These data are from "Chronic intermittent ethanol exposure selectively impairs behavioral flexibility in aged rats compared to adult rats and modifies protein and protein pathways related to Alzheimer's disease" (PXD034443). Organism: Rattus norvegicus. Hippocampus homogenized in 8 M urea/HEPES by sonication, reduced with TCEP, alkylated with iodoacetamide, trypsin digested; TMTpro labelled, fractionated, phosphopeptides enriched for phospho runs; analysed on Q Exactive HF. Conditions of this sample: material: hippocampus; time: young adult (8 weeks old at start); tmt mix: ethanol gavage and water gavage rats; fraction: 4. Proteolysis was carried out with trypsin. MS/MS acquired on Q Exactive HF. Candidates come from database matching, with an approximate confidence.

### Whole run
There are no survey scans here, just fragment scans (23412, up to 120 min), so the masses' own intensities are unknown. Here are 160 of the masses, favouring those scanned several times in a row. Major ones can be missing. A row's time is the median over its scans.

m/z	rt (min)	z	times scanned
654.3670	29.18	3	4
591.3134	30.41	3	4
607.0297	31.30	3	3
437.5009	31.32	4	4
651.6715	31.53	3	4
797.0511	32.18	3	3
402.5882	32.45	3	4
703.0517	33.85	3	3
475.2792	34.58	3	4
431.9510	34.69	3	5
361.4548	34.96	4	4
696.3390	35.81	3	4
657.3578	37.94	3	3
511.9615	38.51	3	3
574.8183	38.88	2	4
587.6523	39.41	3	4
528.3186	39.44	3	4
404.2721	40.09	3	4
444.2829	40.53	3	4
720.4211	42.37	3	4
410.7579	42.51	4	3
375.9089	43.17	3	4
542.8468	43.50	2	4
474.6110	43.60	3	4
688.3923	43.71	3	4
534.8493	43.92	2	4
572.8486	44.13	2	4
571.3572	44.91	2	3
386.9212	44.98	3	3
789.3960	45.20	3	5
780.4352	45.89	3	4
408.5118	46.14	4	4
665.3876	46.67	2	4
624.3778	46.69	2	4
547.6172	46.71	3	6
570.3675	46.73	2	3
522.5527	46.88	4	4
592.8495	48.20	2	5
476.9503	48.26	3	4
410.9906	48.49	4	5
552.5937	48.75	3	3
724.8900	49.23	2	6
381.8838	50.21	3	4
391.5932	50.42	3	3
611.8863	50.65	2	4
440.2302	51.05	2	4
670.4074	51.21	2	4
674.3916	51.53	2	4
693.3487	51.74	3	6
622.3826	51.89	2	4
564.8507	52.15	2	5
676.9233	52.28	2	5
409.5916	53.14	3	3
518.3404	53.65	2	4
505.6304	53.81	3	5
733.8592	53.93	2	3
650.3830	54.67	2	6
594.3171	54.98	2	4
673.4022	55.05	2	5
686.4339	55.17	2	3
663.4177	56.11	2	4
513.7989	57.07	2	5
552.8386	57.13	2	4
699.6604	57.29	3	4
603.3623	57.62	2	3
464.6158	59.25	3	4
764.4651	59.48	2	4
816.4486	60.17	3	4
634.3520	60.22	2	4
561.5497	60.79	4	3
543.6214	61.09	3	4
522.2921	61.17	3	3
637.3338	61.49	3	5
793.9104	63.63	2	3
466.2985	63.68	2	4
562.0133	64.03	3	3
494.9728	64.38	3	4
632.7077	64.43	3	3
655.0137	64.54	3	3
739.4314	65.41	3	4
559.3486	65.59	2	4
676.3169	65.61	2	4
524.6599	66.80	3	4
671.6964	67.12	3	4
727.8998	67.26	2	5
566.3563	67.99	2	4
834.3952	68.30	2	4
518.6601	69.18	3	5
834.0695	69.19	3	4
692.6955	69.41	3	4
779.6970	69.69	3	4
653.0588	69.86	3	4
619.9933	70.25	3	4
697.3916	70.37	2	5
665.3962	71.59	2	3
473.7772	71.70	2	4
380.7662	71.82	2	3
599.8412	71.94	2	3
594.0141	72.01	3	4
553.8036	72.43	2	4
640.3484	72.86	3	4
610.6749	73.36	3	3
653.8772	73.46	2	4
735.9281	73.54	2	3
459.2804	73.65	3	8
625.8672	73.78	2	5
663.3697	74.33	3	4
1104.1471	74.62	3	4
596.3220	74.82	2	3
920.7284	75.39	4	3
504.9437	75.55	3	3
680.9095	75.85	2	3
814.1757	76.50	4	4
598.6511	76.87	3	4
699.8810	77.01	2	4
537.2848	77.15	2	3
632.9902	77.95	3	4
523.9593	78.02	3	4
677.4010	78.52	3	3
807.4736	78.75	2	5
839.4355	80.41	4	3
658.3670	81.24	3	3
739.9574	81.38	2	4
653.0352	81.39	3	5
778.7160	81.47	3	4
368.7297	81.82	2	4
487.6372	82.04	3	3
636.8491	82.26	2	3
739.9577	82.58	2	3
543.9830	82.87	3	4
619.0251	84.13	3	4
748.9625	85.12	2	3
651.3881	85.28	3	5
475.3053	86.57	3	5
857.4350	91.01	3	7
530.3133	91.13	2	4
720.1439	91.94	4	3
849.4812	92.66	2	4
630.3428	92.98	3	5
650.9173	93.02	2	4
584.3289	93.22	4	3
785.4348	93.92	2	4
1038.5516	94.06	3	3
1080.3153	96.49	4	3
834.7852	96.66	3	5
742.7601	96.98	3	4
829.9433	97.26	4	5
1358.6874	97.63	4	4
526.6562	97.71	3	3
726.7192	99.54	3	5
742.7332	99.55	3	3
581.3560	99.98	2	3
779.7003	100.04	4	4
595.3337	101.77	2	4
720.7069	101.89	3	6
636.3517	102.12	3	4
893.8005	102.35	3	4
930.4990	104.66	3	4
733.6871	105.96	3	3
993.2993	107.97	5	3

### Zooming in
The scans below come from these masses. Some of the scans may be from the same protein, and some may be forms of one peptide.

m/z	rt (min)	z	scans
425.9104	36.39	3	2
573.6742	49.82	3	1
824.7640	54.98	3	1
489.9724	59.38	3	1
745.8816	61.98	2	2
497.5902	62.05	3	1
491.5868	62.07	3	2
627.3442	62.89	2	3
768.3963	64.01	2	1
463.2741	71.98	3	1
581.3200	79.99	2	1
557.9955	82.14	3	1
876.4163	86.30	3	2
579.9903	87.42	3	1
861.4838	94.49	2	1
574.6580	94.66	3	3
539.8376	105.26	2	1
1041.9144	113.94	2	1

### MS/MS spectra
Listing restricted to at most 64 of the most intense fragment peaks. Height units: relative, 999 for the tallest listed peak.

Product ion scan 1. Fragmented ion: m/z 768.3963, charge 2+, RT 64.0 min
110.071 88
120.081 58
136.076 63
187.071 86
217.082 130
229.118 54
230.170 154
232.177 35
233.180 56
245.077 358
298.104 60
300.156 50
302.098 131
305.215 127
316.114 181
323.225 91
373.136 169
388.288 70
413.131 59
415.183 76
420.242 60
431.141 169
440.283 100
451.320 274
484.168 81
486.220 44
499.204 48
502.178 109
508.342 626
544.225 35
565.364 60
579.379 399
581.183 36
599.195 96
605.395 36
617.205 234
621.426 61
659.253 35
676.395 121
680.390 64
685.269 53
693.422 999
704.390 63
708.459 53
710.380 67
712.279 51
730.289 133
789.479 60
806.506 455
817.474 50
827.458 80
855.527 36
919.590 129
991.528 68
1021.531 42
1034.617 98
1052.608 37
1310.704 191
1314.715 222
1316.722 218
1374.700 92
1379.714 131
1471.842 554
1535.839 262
Best hit: DEADADLINAGK[TMTpro]
ID confidence: very high, 99%
Protein: Succinyl-CoA:3-ketoacid coenzyme A transferase 1, mitochondrial (Oxct1, B2GV06)
Ions assigned: internal AD at 187.07; a2 at 217.08; internal DL at 229.12; b2 at 245.08; b3-H2O at 298.10; internal ADL at 300.16; internal DAD at 302.10; tag ion at 305.22; b3 at 316.11; internal ADAD at 373.14; b4-H2O at 413.13; internal DADL at 415.18; b4 at 431.14; y1 at 451.32; b5-H2O at 484.17; b5 at 502.18; y2 at 508.34; y3 at 579.38; b6-H2O at 599.20; b6 at 617.21; y4-NH3 at 676.40; y4 at 693.42; b7-H2O at 712.28; b7 at 730.29; y5-NH3 at 789.48; y5 at 806.51; y6 at 919.59; y7 at 1034.62

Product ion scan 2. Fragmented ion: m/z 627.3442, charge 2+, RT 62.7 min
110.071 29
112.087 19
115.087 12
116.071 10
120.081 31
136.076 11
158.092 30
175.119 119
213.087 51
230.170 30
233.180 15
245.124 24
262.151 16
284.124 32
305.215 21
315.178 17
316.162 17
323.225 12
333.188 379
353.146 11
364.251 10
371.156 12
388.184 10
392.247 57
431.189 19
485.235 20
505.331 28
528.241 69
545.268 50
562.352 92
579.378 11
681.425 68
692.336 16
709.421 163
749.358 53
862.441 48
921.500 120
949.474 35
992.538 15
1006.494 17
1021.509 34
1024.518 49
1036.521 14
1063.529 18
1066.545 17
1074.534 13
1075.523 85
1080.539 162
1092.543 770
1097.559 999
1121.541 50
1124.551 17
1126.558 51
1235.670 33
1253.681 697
Best hit: [TMTpro]-SLGFPDASR
ID confidence: very high, 99%
Protein: Hyaluronan and proteoglycan link protein 4 (Hapln4, A0ABK0LGA2)
Ions assigned: imm R-NH3 at 112.09; imm F at 120.08; y1-NH3 at 158.09; y1 at 175.12; y2-NH3 at 245.12; y2 at 262.15; internal PDA at 284.12; tag ion at 305.22; y3-H2O at 315.18; y3-NH3 at 316.16; y3 at 333.19; a1 at 364.25; internal PDAS at 371.16; b1 at 392.25; y4-NH3 at 431.19; b2 at 505.33; y5-NH3 at 528.24; y5 at 545.27; b3 at 562.35; a4 at 681.43; y6 at 692.34; b4 at 709.42; y7 at 749.36; y8 at 862.44; b6 at 921.50; b7 at 992.54; precursor at 1253.68

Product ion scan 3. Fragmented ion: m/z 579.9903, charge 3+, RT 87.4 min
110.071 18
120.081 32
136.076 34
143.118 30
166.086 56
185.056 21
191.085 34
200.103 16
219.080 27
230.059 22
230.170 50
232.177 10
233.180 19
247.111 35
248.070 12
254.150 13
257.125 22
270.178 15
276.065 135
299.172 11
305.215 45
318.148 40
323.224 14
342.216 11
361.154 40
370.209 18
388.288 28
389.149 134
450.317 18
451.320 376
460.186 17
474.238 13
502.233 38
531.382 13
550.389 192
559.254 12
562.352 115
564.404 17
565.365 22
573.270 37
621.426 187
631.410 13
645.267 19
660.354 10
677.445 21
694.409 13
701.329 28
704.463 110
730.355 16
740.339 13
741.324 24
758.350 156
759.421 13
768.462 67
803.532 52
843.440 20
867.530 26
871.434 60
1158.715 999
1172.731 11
Best hit: C[Carbamidomethyl]DIIAQGIVM[Oxidation]AVK[TMTpro]
ID confidence: very high, 99%
Protein: Succinate--CoA ligase [ADP-forming] subunit beta, mitochondrial (Sucla2, F1LM47)
Ions assigned: internal M[Oxidation]A-CO at 191.09; internal AQ at 200.10; internal M[Oxidation]A at 219.08; internal VM[Oxidation] at 247.11; a2 at 248.07; internal AQG at 257.13; b2 at 276.07; internal QGI at 299.17; tag ion at 305.22; internal VM[Oxidation]A at 318.15; a3 at 361.15; internal IAQG at 370.21; b3 at 389.15; y1 at 451.32; a4 at 474.24; b4 at 502.23; y2 at 550.39; b5 at 573.27; y3 at 621.43; b6 at 701.33; y4-CH4SO at 704.46; a7 at 730.36; b7-H2O at 740.34; b7-NH3 at 741.32; b7 at 758.35; y4 at 768.46; y5-CH4SO at 803.53; a8 at 843.44; y5 at 867.53; b8 at 871.43; y9-CH4SO at 1172.73

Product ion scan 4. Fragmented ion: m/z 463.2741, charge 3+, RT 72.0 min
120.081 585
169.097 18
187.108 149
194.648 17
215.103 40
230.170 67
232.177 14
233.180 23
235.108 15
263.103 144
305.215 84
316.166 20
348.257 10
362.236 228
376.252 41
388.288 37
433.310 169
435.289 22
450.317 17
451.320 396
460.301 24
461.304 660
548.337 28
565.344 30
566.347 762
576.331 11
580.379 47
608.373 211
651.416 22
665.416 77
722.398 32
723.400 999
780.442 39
Best hit: [TMTpro]-GVFDVDK[TMTpro]
ID confidence: very high, 99%
Protein: Succinyl-CoA:3-ketoacid coenzyme A transferase 1, mitochondrial (Oxct1, B2GV06)
Ions assigned: imm F at 120.08; internal DV-CO at 187.11; internal DV at 215.10; internal FD-CO at 235.11; internal FD at 263.10; tag ion at 305.22; b1 at 362.24; a2 at 433.31; y1 at 451.32; b2 at 461.30; y2-H2O at 548.34; y2 at 566.35; a3 at 580.38; b3 at 608.37; y3 at 665.42; b4 at 723.40; y4 at 780.44

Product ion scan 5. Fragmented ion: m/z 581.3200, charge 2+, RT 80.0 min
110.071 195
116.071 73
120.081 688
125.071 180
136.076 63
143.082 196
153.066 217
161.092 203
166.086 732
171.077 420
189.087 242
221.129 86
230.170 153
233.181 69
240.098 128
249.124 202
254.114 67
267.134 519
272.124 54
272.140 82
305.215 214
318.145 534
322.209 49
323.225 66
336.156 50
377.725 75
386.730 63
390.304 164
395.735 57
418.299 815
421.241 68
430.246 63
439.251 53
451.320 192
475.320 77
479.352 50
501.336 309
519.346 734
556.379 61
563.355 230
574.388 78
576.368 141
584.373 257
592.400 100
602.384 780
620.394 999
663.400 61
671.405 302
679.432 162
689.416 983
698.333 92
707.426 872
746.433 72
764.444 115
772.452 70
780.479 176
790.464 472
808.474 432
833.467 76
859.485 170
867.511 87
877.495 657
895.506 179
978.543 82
Best hit: [TMTpro]-LTTSTSTF
ID confidence: very high, 99%
Protein: BCL2 interacting protein 3 (Bnip3, Q9ET45)
Ions assigned: imm F at 120.08; internal TS-CO at 161.09; y1 at 166.09; internal TS-H2O at 171.08; internal TS at 189.09; y2-H2O at 249.12; y2 at 267.13; tag ion at 305.22; y3-H2O at 336.16; a1 at 390.30; b1 at 418.30; b2-H2O at 501.34; b2 at 519.35; a3 at 592.40; b3-H2O at 602.38; b3 at 620.39; a4 at 679.43; b4-H2O at 689.42; b4 at 707.43; a5 at 780.48; b5-H2O at 790.46; b5 at 808.47; a6 at 867.51; b6-H2O at 877.50; b6 at 895.51; b7-H2O at 978.54

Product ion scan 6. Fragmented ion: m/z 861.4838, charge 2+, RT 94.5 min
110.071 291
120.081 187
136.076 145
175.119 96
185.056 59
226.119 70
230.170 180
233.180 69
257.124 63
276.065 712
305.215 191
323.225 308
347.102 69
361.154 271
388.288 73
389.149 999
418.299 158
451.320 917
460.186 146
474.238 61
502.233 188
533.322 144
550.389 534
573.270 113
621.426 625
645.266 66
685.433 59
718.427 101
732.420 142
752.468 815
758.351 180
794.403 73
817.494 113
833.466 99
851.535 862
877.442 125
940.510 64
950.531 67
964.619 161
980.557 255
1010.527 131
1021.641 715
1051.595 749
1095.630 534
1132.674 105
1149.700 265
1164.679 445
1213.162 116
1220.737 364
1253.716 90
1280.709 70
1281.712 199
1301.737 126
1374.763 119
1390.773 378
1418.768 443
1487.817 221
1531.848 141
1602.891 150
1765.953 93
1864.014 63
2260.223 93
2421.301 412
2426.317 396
Against scan 3, this peptide measures about 16.00 Da lighter. Shared peaks include that scan's b2, b3, b4, b5, b7, y1, y2 and y3. Moved by the same mass: scan 3's y4 to 752.47, y5 to 851.54.
Best hit: C[Carbamidomethyl]DIIAQGIVMAVK[TMTpro]
ID confidence: very high, 99%
Protein: Succinate--CoA ligase [ADP-forming] subunit beta, mitochondrial (Sucla2, F1LM47)
Ions assigned: internal AQG at 257.12; b2 at 276.07; tag ion at 305.22; a3 at 361.15; b3 at 389.15; y1 at 451.32; a4 at 474.24; b4 at 502.23; y2 at 550.39; b5 at 573.27; y3 at 621.43; y4 at 752.47; b7 at 758.35; y5 at 851.54; y6 at 964.62; y7 at 1021.64; y8-NH3 at 1132.67; y8 at 1149.70; y9 at 1220.74

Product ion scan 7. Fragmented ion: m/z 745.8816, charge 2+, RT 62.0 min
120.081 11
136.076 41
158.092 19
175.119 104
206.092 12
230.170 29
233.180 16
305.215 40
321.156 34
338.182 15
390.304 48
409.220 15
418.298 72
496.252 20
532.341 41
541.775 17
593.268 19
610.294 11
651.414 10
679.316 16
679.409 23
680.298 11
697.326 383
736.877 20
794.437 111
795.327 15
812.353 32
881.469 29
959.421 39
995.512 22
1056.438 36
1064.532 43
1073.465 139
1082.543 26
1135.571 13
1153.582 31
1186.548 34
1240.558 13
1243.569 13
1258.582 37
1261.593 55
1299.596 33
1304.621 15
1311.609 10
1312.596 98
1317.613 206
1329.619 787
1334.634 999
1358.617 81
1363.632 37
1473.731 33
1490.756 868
Best hit: [TMTpro]-INFDSNSAYR
ID confidence: very high, 99%
Protein: Succinate--CoA ligase [ADP-forming] subunit beta, mitochondrial (Sucla2, F1LM47)
Ions assigned: imm F at 120.08; imm Y at 136.08; y1-NH3 at 158.09; y1 at 175.12; tag ion at 305.22; y2-NH3 at 321.16; y2 at 338.18; a1 at 390.30; y3 at 409.22; b1 at 418.30; y4 at 496.25; b2 at 532.34; y5-NH3 at 593.27; y5 at 610.29; a3 at 651.41; y6-H2O at 679.32; b3 at 679.41; y6-NH3 at 680.30; y6 at 697.33; precursor-H2O²⁺ at 736.88; b4 at 794.44; y7-NH3 at 795.33; y7 at 812.35; b5 at 881.47; y8 at 959.42; b6 at 995.51; y9-NH3 at 1056.44; b7-H2O at 1064.53; y9 at 1073.47; b7 at 1082.54; b8-H2O at 1135.57; b8 at 1153.58; precursor at 1490.76

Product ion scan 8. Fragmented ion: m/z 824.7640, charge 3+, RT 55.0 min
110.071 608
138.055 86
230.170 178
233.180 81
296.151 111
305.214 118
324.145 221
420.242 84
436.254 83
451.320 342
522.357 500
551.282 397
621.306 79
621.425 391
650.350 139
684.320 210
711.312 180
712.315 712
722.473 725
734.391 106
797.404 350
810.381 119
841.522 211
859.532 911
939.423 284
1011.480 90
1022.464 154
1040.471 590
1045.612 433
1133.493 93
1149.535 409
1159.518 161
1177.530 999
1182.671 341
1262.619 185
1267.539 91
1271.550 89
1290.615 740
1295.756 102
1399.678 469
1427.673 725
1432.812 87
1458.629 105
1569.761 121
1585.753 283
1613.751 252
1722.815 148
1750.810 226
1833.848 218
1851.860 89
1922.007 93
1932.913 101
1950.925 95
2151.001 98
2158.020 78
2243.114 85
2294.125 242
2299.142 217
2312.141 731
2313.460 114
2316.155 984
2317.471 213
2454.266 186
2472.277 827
Best hit: [TMTpro]-MDVC[Carbamidomethyl]ETHLHWHTVAK[TMTpro]
ID confidence: very high, 99%
Protein: Amyloid-beta precursor protein (App, P08592)
Ions assigned: imm H at 110.07; internal HW-CO at 296.15; tag ion at 305.21; internal HW at 324.15; b1 at 436.25; y1 at 451.32; y2 at 522.36; b2 at 551.28; y3 at 621.43; b3 at 650.35; y4 at 722.47; b4 at 810.38; y5-H2O at 841.52; y5 at 859.53; b5 at 939.42; b14²⁺ at 1011.48; b6-H2O at 1022.46; b6 at 1040.47; y6 at 1045.61; a7 at 1149.54; b7-H2O at 1159.52; b7 at 1177.53; y7 at 1182.67; a8 at 1262.62; b8 at 1290.62; y8 at 1295.76; a9 at 1399.68; b9 at 1427.67; y9 at 1432.81; a10 at 1585.75; b10 at 1613.75; a11 at 1722.82; b11 at 1750.81; b12-H2O at 1833.85; b12 at 1851.86; y13 at 1922.01; b13-H2O at 1932.91; b13 at 1950.93; precursor at 2472.28

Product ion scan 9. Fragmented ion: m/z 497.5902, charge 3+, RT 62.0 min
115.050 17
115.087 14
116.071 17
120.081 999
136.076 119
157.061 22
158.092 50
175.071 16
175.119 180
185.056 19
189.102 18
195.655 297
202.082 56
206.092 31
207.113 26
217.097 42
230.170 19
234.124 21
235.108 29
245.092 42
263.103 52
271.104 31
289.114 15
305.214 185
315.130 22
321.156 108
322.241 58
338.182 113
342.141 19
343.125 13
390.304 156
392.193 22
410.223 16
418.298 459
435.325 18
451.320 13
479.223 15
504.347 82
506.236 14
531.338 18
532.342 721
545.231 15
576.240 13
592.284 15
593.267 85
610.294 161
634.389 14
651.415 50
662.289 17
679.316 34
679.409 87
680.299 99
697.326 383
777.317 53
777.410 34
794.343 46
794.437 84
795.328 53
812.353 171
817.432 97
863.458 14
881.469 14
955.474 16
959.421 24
The same neutral mass as scan 7, at another charge and at about the same time. Shared peaks include that scan's b4, b5, y1, y2, y5, y6, y7 and y8.
Best hit: [TMTpro]-INFDSNSAYR
ID confidence: very high, 99%
Protein: Succinate--CoA ligase [ADP-forming] subunit beta, mitochondrial (Sucla2, F1LM47)
Ions assigned: imm F at 120.08; imm Y at 136.08; y1-NH3 at 158.09; y1 at 175.12; internal SN at 202.08; internal AY-CO at 207.11; internal AY at 235.11; internal FD at 263.10; internal SNS-H2O at 271.10; internal SNS at 289.11; tag ion at 305.21; y2-NH3 at 321.16; y2 at 338.18; a1 at 390.30; y3-NH3 at 392.19; b1 at 418.30; y4-NH3 at 479.22; a2 at 504.35; b2 at 532.34; y5-H2O at 592.28; y5-NH3 at 593.27; y5 at 610.29; a3 at 651.42; y6-H2O at 679.32; b3 at 679.41; y6-NH3 at 680.30; y6 at 697.33; b4-NH3 at 777.41; y7-H2O at 794.34; b4 at 794.44; y7-NH3 at 795.33; y7 at 812.35; b5-H2O at 863.46; b5 at 881.47; y8 at 959.42

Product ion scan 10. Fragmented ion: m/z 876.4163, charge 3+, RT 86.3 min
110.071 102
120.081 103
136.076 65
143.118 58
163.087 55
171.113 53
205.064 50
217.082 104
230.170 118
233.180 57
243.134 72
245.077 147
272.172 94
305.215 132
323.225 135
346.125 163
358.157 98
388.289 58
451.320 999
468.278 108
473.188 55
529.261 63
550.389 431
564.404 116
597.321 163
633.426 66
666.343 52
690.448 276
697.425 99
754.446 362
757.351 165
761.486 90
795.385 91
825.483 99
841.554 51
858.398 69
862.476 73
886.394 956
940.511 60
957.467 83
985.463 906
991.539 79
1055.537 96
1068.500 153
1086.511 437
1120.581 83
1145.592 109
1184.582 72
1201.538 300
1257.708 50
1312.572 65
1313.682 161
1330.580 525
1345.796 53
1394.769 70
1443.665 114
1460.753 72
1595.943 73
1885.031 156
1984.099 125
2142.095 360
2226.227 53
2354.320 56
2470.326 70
Best hit: [TMTpro]-YEC[Carbamidomethyl]EVTN[Deamidated]ELEDDAGM[Oxidation]VK[TMTpro]
ID confidence: very high, 99%
Protein: Hyaluronan and proteoglycan link protein 4 (Hapln4, A0ABK0LGA2)
Ions assigned: imm Y at 136.08; internal GM[Oxidation] at 205.06; internal TN[Deamidated] at 217.08; internal EL at 243.13; internal N[Deamidated]E at 245.08; tag ion at 305.22; internal TN[Deamidated]E at 346.13; y1 at 451.32; b1 at 468.28; internal LEDD at 473.19; y2 at 550.39; b2 at 597.32; y3-CH4SO at 633.43; y4-CH4SO at 690.45; y3 at 697.43; y4 at 754.45; b3 at 757.35; y5-CH4SO at 761.49; y5 at 825.48; a4 at 858.40; b4 at 886.39; y6 at 940.51; a5 at 957.47; b5 at 985.46; y7-CH4SO at 991.54; y7 at 1055.54; b6-H2O at 1068.50; b6 at 1086.51; y8-CH4SO at 1120.58; y8 at 1184.58; b7 at 1201.54; b8-H2O at 1312.57; b8 at 1330.58; b9 at 1443.67

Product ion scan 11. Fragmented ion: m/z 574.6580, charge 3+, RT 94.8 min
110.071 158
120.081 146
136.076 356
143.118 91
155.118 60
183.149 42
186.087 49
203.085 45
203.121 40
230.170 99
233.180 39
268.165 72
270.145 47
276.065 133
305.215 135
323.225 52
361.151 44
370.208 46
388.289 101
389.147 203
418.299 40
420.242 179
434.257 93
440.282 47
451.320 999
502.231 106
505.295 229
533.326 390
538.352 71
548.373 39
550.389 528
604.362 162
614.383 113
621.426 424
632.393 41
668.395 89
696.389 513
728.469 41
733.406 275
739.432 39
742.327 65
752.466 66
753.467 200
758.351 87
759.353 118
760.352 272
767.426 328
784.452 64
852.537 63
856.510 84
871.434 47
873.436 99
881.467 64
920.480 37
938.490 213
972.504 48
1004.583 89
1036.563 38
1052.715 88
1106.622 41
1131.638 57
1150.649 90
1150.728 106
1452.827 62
Same neutral mass as scan 6, at another charge and at about the same time. Recurring here: scan 6's b2, b3, b4, b7, y1, y2, y3 and y4.
Best hit: C[Carbamidomethyl]DIIAQGIVMAVK[TMTpro]
ID confidence: very high, 99%
Protein: Succinate--CoA ligase [ADP-forming] subunit beta, mitochondrial (Sucla2, F1LM47)
Ions assigned: b2 at 276.07; tag ion at 305.22; a3 at 361.15; internal IAQG at 370.21; b3 at 389.15; y1 at 451.32; b4 at 502.23; y2 at 550.39; y3 at 621.43; y4 at 752.47; b7 at 758.35; b8 at 871.43

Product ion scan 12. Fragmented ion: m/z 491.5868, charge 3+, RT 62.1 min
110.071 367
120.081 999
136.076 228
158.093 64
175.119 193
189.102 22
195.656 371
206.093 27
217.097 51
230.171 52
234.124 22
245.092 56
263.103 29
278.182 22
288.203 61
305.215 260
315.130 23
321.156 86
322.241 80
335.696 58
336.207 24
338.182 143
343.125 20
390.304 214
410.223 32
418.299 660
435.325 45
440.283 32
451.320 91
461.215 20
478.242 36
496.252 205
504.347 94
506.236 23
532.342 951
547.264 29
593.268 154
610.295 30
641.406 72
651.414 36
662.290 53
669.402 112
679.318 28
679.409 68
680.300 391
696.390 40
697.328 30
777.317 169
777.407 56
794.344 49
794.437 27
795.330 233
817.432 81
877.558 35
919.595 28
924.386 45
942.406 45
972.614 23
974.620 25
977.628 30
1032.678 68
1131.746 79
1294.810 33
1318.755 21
Compared with scan 7, this peptide measures about 18.01 Da lighter. The peaks in common include scan 7's b1, b2, b3, b4, y1, y2, y4 and y5. Shifted by that mass: scan 7's y6 to 679.32, y7 to 794.34.
Best hit: [TMTpro]-INFDS[Dehydrated]NSAYR
ID confidence: high, 85%
Protein: Succinate--CoA ligase [ADP-forming] subunit beta, mitochondrial (Sucla2, F1LM47)
Ions assigned: imm F at 120.08; imm Y at 136.08; y1-NH3 at 158.09; y1 at 175.12; internal FD at 263.10; tag ion at 305.22; y2-NH3 at 321.16; y2 at 338.18; a1 at 390.30; b1 at 418.30; y4-H2O at 478.24; y4 at 496.25; a2 at 504.35; b2 at 532.34; y5-NH3 at 593.27; y5 at 610.30; a3 at 651.41; y6-NH3 at 662.29; y6 at 679.32; b3 at 679.41; y7-NH3 at 777.32; b4-NH3 at 777.41; y7 at 794.34; b4 at 794.44; y8-NH3 at 924.39

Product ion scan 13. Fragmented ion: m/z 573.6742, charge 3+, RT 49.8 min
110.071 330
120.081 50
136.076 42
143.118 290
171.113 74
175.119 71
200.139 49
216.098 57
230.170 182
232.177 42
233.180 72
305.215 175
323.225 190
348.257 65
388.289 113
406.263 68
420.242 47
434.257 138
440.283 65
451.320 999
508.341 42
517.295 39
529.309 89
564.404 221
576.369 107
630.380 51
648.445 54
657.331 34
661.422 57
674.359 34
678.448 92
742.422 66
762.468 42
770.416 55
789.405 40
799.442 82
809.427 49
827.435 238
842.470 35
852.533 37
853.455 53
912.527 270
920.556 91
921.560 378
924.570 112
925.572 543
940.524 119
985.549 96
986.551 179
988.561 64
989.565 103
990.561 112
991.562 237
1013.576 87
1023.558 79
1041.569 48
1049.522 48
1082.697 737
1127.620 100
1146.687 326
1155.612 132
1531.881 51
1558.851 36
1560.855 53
Best hit: GLTTRPGSGLTNIK[TMTpro]
ID confidence: very high, 99%
Protein: Amyloid-beta precursor protein (App, P08592)
Ions assigned: a2 at 143.12; b2 at 171.11; tag ion at 305.22; y1 at 451.32; b5 at 529.31; y2 at 564.40; y3-NH3 at 661.42; y3 at 678.45; a8 at 742.42; y4-NH3 at 762.47; b8 at 770.42; a9 at 799.44; b9-H2O at 809.43; b9 at 827.44; a10 at 912.53; b10 at 940.52; a11 at 1013.58; b11-H2O at 1023.56; b11 at 1041.57; a12 at 1127.62; b12 at 1155.61; y12-NH3 at 1531.88

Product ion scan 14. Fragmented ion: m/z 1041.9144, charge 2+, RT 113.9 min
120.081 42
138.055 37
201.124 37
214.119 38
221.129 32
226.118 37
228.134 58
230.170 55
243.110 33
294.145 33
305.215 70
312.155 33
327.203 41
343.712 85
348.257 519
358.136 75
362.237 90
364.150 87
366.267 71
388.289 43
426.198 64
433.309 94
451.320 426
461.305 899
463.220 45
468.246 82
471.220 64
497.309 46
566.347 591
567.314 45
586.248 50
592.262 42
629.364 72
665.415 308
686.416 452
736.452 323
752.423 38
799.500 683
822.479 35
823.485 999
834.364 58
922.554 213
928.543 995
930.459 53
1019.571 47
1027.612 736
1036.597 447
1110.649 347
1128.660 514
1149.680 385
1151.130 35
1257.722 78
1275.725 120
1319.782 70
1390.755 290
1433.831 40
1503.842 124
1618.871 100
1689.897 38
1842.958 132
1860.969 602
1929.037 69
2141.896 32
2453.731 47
Best hit: no confident match

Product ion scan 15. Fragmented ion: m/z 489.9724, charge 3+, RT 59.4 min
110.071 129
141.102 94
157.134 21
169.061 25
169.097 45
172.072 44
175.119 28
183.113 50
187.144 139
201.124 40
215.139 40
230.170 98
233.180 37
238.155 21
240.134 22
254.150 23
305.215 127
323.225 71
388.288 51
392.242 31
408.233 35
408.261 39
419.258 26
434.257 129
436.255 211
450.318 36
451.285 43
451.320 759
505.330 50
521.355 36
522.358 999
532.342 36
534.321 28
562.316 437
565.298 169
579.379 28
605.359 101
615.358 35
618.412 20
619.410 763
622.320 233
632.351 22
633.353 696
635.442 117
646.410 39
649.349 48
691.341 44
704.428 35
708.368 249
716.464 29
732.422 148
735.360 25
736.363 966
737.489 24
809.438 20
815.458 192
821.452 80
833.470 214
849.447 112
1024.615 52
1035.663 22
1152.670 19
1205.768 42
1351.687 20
Best hit: [TMTpro]-EQAVTLAK[TMTpro]
ID confidence: very high, 99%
Protein: Succinate--CoA ligase [ADP-forming] subunit beta, mitochondrial (Sucla2, F1LM47)
Ions assigned: internal VT-H2O at 183.11; internal TL-CO at 187.14; internal VT at 201.12; internal TL at 215.14; tag ion at 305.22; b1 at 434.26; y1 at 451.32; y2-NH3 at 505.33; y2 at 522.36; a2 at 534.32; b2 at 562.32; a3 at 605.36; y3-NH3 at 618.41; b3 at 633.35; y3 at 635.44; a4 at 704.43; b4 at 732.42; b5-H2O at 815.46; b5 at 833.47

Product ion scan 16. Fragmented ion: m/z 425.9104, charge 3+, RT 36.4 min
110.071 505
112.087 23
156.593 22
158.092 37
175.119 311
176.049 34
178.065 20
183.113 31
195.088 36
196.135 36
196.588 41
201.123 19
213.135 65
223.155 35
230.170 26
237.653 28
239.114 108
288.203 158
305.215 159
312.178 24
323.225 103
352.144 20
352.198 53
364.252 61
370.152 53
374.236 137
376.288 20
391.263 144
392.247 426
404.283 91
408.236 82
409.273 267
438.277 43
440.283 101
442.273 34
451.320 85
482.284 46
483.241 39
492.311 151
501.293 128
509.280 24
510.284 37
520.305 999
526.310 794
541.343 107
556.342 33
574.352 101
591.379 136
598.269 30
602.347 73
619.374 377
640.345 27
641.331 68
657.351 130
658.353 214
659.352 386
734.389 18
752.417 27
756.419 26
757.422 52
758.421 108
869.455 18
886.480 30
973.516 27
Best hit: [TMTpro]-SQVMTHLR
ID confidence: very high, 99%
Protein: Amyloid-beta precursor protein (App, P08592)
Ions assigned: imm H at 110.07; imm R-NH3 at 112.09; y1-NH3 at 158.09; y1 at 175.12; y3²⁺ at 213.14; internal TH at 239.11; y2 at 288.20; tag ion at 305.22; internal MTH-H2O at 352.14; internal THL at 352.20; a1 at 364.25; internal MTH at 370.15; b1 at 392.25; y3-NH3 at 408.24; internal MTHL at 483.24; a2 at 492.31; y4-NH3 at 509.28; b2 at 520.31; y4 at 526.31; a3 at 591.38; b3-NH3 at 602.35; b3 at 619.37; y5 at 657.35; y6 at 756.42

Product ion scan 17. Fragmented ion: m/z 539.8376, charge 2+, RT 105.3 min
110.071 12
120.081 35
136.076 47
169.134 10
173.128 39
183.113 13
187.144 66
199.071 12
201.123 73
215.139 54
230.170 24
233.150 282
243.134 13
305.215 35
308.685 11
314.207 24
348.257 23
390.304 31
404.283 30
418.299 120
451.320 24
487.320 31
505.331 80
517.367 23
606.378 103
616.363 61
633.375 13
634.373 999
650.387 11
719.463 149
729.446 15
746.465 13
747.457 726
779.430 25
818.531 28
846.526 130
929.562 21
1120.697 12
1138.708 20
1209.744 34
Best hit: [TMTpro]-LSEIVTL
ID confidence: very high, 98%
Protein: Succinate--CoA ligase [ADP-forming] subunit beta, mitochondrial (Sucla2, F1LM47)
Ions assigned: internal VT-CO at 173.13; internal VT-H2O at 183.11; internal VT at 201.12; y2-H2O at 215.14; y2 at 233.15; internal EI at 243.13; tag ion at 305.22; y3-H2O at 314.21; a1 at 390.30; b1 at 418.30; b2-H2O at 487.32; b2 at 505.33; a3 at 606.38; b3-H2O at 616.36; b3 at 634.37; a4 at 719.46; b4-H2O at 729.45; b4 at 747.46; a5 at 818.53; b5 at 846.53; b6-H2O at 929.56

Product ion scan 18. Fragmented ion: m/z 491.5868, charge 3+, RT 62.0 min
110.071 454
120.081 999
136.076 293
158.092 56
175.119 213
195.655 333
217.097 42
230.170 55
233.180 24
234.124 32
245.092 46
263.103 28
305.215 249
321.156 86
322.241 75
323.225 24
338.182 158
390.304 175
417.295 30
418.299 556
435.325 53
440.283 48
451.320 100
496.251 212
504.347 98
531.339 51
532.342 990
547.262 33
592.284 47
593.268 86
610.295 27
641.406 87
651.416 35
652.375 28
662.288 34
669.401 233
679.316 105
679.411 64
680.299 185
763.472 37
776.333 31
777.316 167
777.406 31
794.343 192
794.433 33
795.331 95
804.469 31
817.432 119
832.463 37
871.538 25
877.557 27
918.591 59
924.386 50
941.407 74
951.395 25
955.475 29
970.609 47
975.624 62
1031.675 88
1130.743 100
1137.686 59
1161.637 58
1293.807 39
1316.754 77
The same precursor as scan 12 and at about the same time. Recurring here: that scan's b3, b4, y1, y2, y4, y5, y6 and y7.
Best hit: [TMTpro]-INFDS[Dehydrated]NSAYR
ID confidence: high, 90%
Protein: Succinate--CoA ligase [ADP-forming] subunit beta, mitochondrial (Sucla2, F1LM47)
Ions assigned: imm F at 120.08; imm Y at 136.08; y1-NH3 at 158.09; y1 at 175.12; internal FD at 263.10; tag ion at 305.22; y2-NH3 at 321.16; y2 at 338.18; a1 at 390.30; b1 at 418.30; y4 at 496.25; a2 at 504.35; b2 at 532.34; y5-H2O at 592.28; y5-NH3 at 593.27; y5 at 610.30; a3 at 651.42; y6-NH3 at 662.29; y6 at 679.32; b3 at 679.41; y7-H2O at 776.33; y7-NH3 at 777.32; b4-NH3 at 777.41; y7 at 794.34; b4 at 794.43; y8-NH3 at 924.39; y8 at 941.41

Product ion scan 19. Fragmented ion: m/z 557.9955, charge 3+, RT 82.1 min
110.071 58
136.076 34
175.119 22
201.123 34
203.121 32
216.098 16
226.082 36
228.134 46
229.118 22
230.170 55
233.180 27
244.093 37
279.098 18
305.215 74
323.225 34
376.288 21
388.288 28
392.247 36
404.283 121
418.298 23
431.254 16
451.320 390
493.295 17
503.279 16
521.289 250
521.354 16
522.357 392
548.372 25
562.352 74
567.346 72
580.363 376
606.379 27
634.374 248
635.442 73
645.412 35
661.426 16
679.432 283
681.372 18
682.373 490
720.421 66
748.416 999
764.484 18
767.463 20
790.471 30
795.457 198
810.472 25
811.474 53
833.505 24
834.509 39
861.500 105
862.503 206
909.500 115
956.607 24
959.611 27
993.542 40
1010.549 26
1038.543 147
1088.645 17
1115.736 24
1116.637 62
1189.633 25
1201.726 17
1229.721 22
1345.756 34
Best hit: no reliable match

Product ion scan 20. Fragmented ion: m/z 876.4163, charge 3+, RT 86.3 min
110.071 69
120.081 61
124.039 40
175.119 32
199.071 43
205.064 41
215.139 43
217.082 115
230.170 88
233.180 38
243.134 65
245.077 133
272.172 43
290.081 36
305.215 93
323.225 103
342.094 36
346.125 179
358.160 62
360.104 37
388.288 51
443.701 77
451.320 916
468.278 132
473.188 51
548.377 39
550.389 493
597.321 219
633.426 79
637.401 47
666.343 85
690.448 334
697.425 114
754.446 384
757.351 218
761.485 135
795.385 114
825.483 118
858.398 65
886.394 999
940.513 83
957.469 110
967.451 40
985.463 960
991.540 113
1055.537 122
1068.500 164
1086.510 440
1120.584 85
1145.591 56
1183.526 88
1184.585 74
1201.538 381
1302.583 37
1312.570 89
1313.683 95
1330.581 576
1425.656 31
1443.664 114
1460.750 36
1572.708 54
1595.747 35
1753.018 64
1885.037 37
The same precursor as scan 10 and at about the same time. The peaks in common include that scan's y1, y2, y3, y4, y5, y6, y7 and y8.
Best hit: [TMTpro]-YEC[Carbamidomethyl]EVTN[Deamidated]ELEDDAGM[Oxidation]VK[TMTpro]
ID confidence: very high, 99%
Protein: Hyaluronan and proteoglycan link protein 4 (Hapln4, A0ABK0LGA2)
Ions assigned: internal TN[Deamidated]-H2O at 199.07; internal GM[Oxidation] at 205.06; internal EL-CO at 215.14; internal TN[Deamidated] at 217.08; internal EL at 243.13; internal N[Deamidated]E at 245.08; internal EC[Carbamidomethyl] at 290.08; tag ion at 305.22; internal EDD-H2O at 342.09; internal TN[Deamidated]E at 346.13; internal N[Deamidated]EL at 358.16; internal EDD at 360.10; y1 at 451.32; b1 at 468.28; internal LEDD at 473.19; y2 at 550.39; b2 at 597.32; y3-CH4SO at 633.43; y4-CH4SO at 690.45; y3 at 697.43; y4 at 754.45; b3 at 757.35; y5-CH4SO at 761.49; y5 at 825.48; a4 at 858.40; b4 at 886.39; y6 at 940.51; a5 at 957.47; b5-H2O at 967.45; b5 at 985.46; y7-CH4SO at 991.54; y7 at 1055.54; b6-H2O at 1068.50; b6 at 1086.51; y8-CH4SO at 1120.58; b7-H2O at 1183.53; y8 at 1184.59; b7 at 1201.54; a8 at 1302.58; b8-H2O at 1312.57; b8 at 1330.58; b9-H2O at 1425.66; b9 at 1443.66; b10 at 1572.71

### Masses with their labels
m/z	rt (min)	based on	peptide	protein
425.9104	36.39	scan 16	[TMTpro]-SQVMTHLR	App
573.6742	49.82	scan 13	GLTTRPGSGLTNIK[TMTpro]	App
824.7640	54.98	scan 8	[TMTpro]-MDVC[Carbamidomethyl]ETHLHWHTVAK[TMTpro]	App
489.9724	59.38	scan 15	[TMTpro]-EQAVTLAK[TMTpro]	Sucla2
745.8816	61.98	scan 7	[TMTpro]-INFDSNSAYR	Sucla2
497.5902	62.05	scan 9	[TMTpro]-INFDSNSAYR	Sucla2
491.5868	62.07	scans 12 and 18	[TMTpro]-INFDS[Dehydrated]NSAYR	Sucla2
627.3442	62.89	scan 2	[TMTpro]-SLGFPDASR	Hapln4
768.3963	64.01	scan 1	DEADADLINAGK[TMTpro]	Oxct1
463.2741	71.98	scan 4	[TMTpro]-GVFDVDK[TMTpro]	Oxct1
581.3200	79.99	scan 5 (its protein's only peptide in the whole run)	[TMTpro]-LTTSTSTF	Bnip3 (rests on one peptide)
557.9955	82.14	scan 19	unknown	-
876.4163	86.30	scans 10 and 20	[TMTpro]-YEC[Carbamidomethyl]EVTN[Deamidated]ELEDDAGM[Oxidation]VK[TMTpro]	Hapln4
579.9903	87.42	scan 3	C[Carbamidomethyl]DIIAQGIVM[Oxidation]AVK[TMTpro]	Sucla2
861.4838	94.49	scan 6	C[Carbamidomethyl]DIIAQGIVMAVK[TMTpro]	Sucla2
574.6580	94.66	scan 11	C[Carbamidomethyl]DIIAQGIVMAVK[TMTpro]	Sucla2
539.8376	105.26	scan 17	[TMTpro]-LSEIVTL	Sucla2
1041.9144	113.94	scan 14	unknown	-

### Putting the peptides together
- Scans 1 and 4: 2 peptides of Succinyl-CoA:3-ketoacid coenzyme A transferase 1, mitochondrial (Oxct1, B2GV06). These scans cover residues 357-368 and 474-480 of its 520 residues.
- Scans 2, 10 and 20: 2 peptides of Hyaluronan and proteoglycan link protein 4 (Hapln4, A0ABK0LGA2). These scans cover residues 251-267 and 455-463 of its 509 residues.
- Scans 3, 6, 7, 9, 11, 12, 15, 17 and 18: 4 peptides of Succinate--CoA ligase [ADP-forming] subunit beta, mitochondrial (Sucla2, F1LM47). These scans cover residues 202-209, 260-269, 369-381 and 428-434 of its 448 residues.
- Scans 8, 13 and 16: 3 peptides of Amyloid-beta precursor protein (App, P08592). These scans cover residues 141-155, 528-535 and 649-662 of its 770 residues.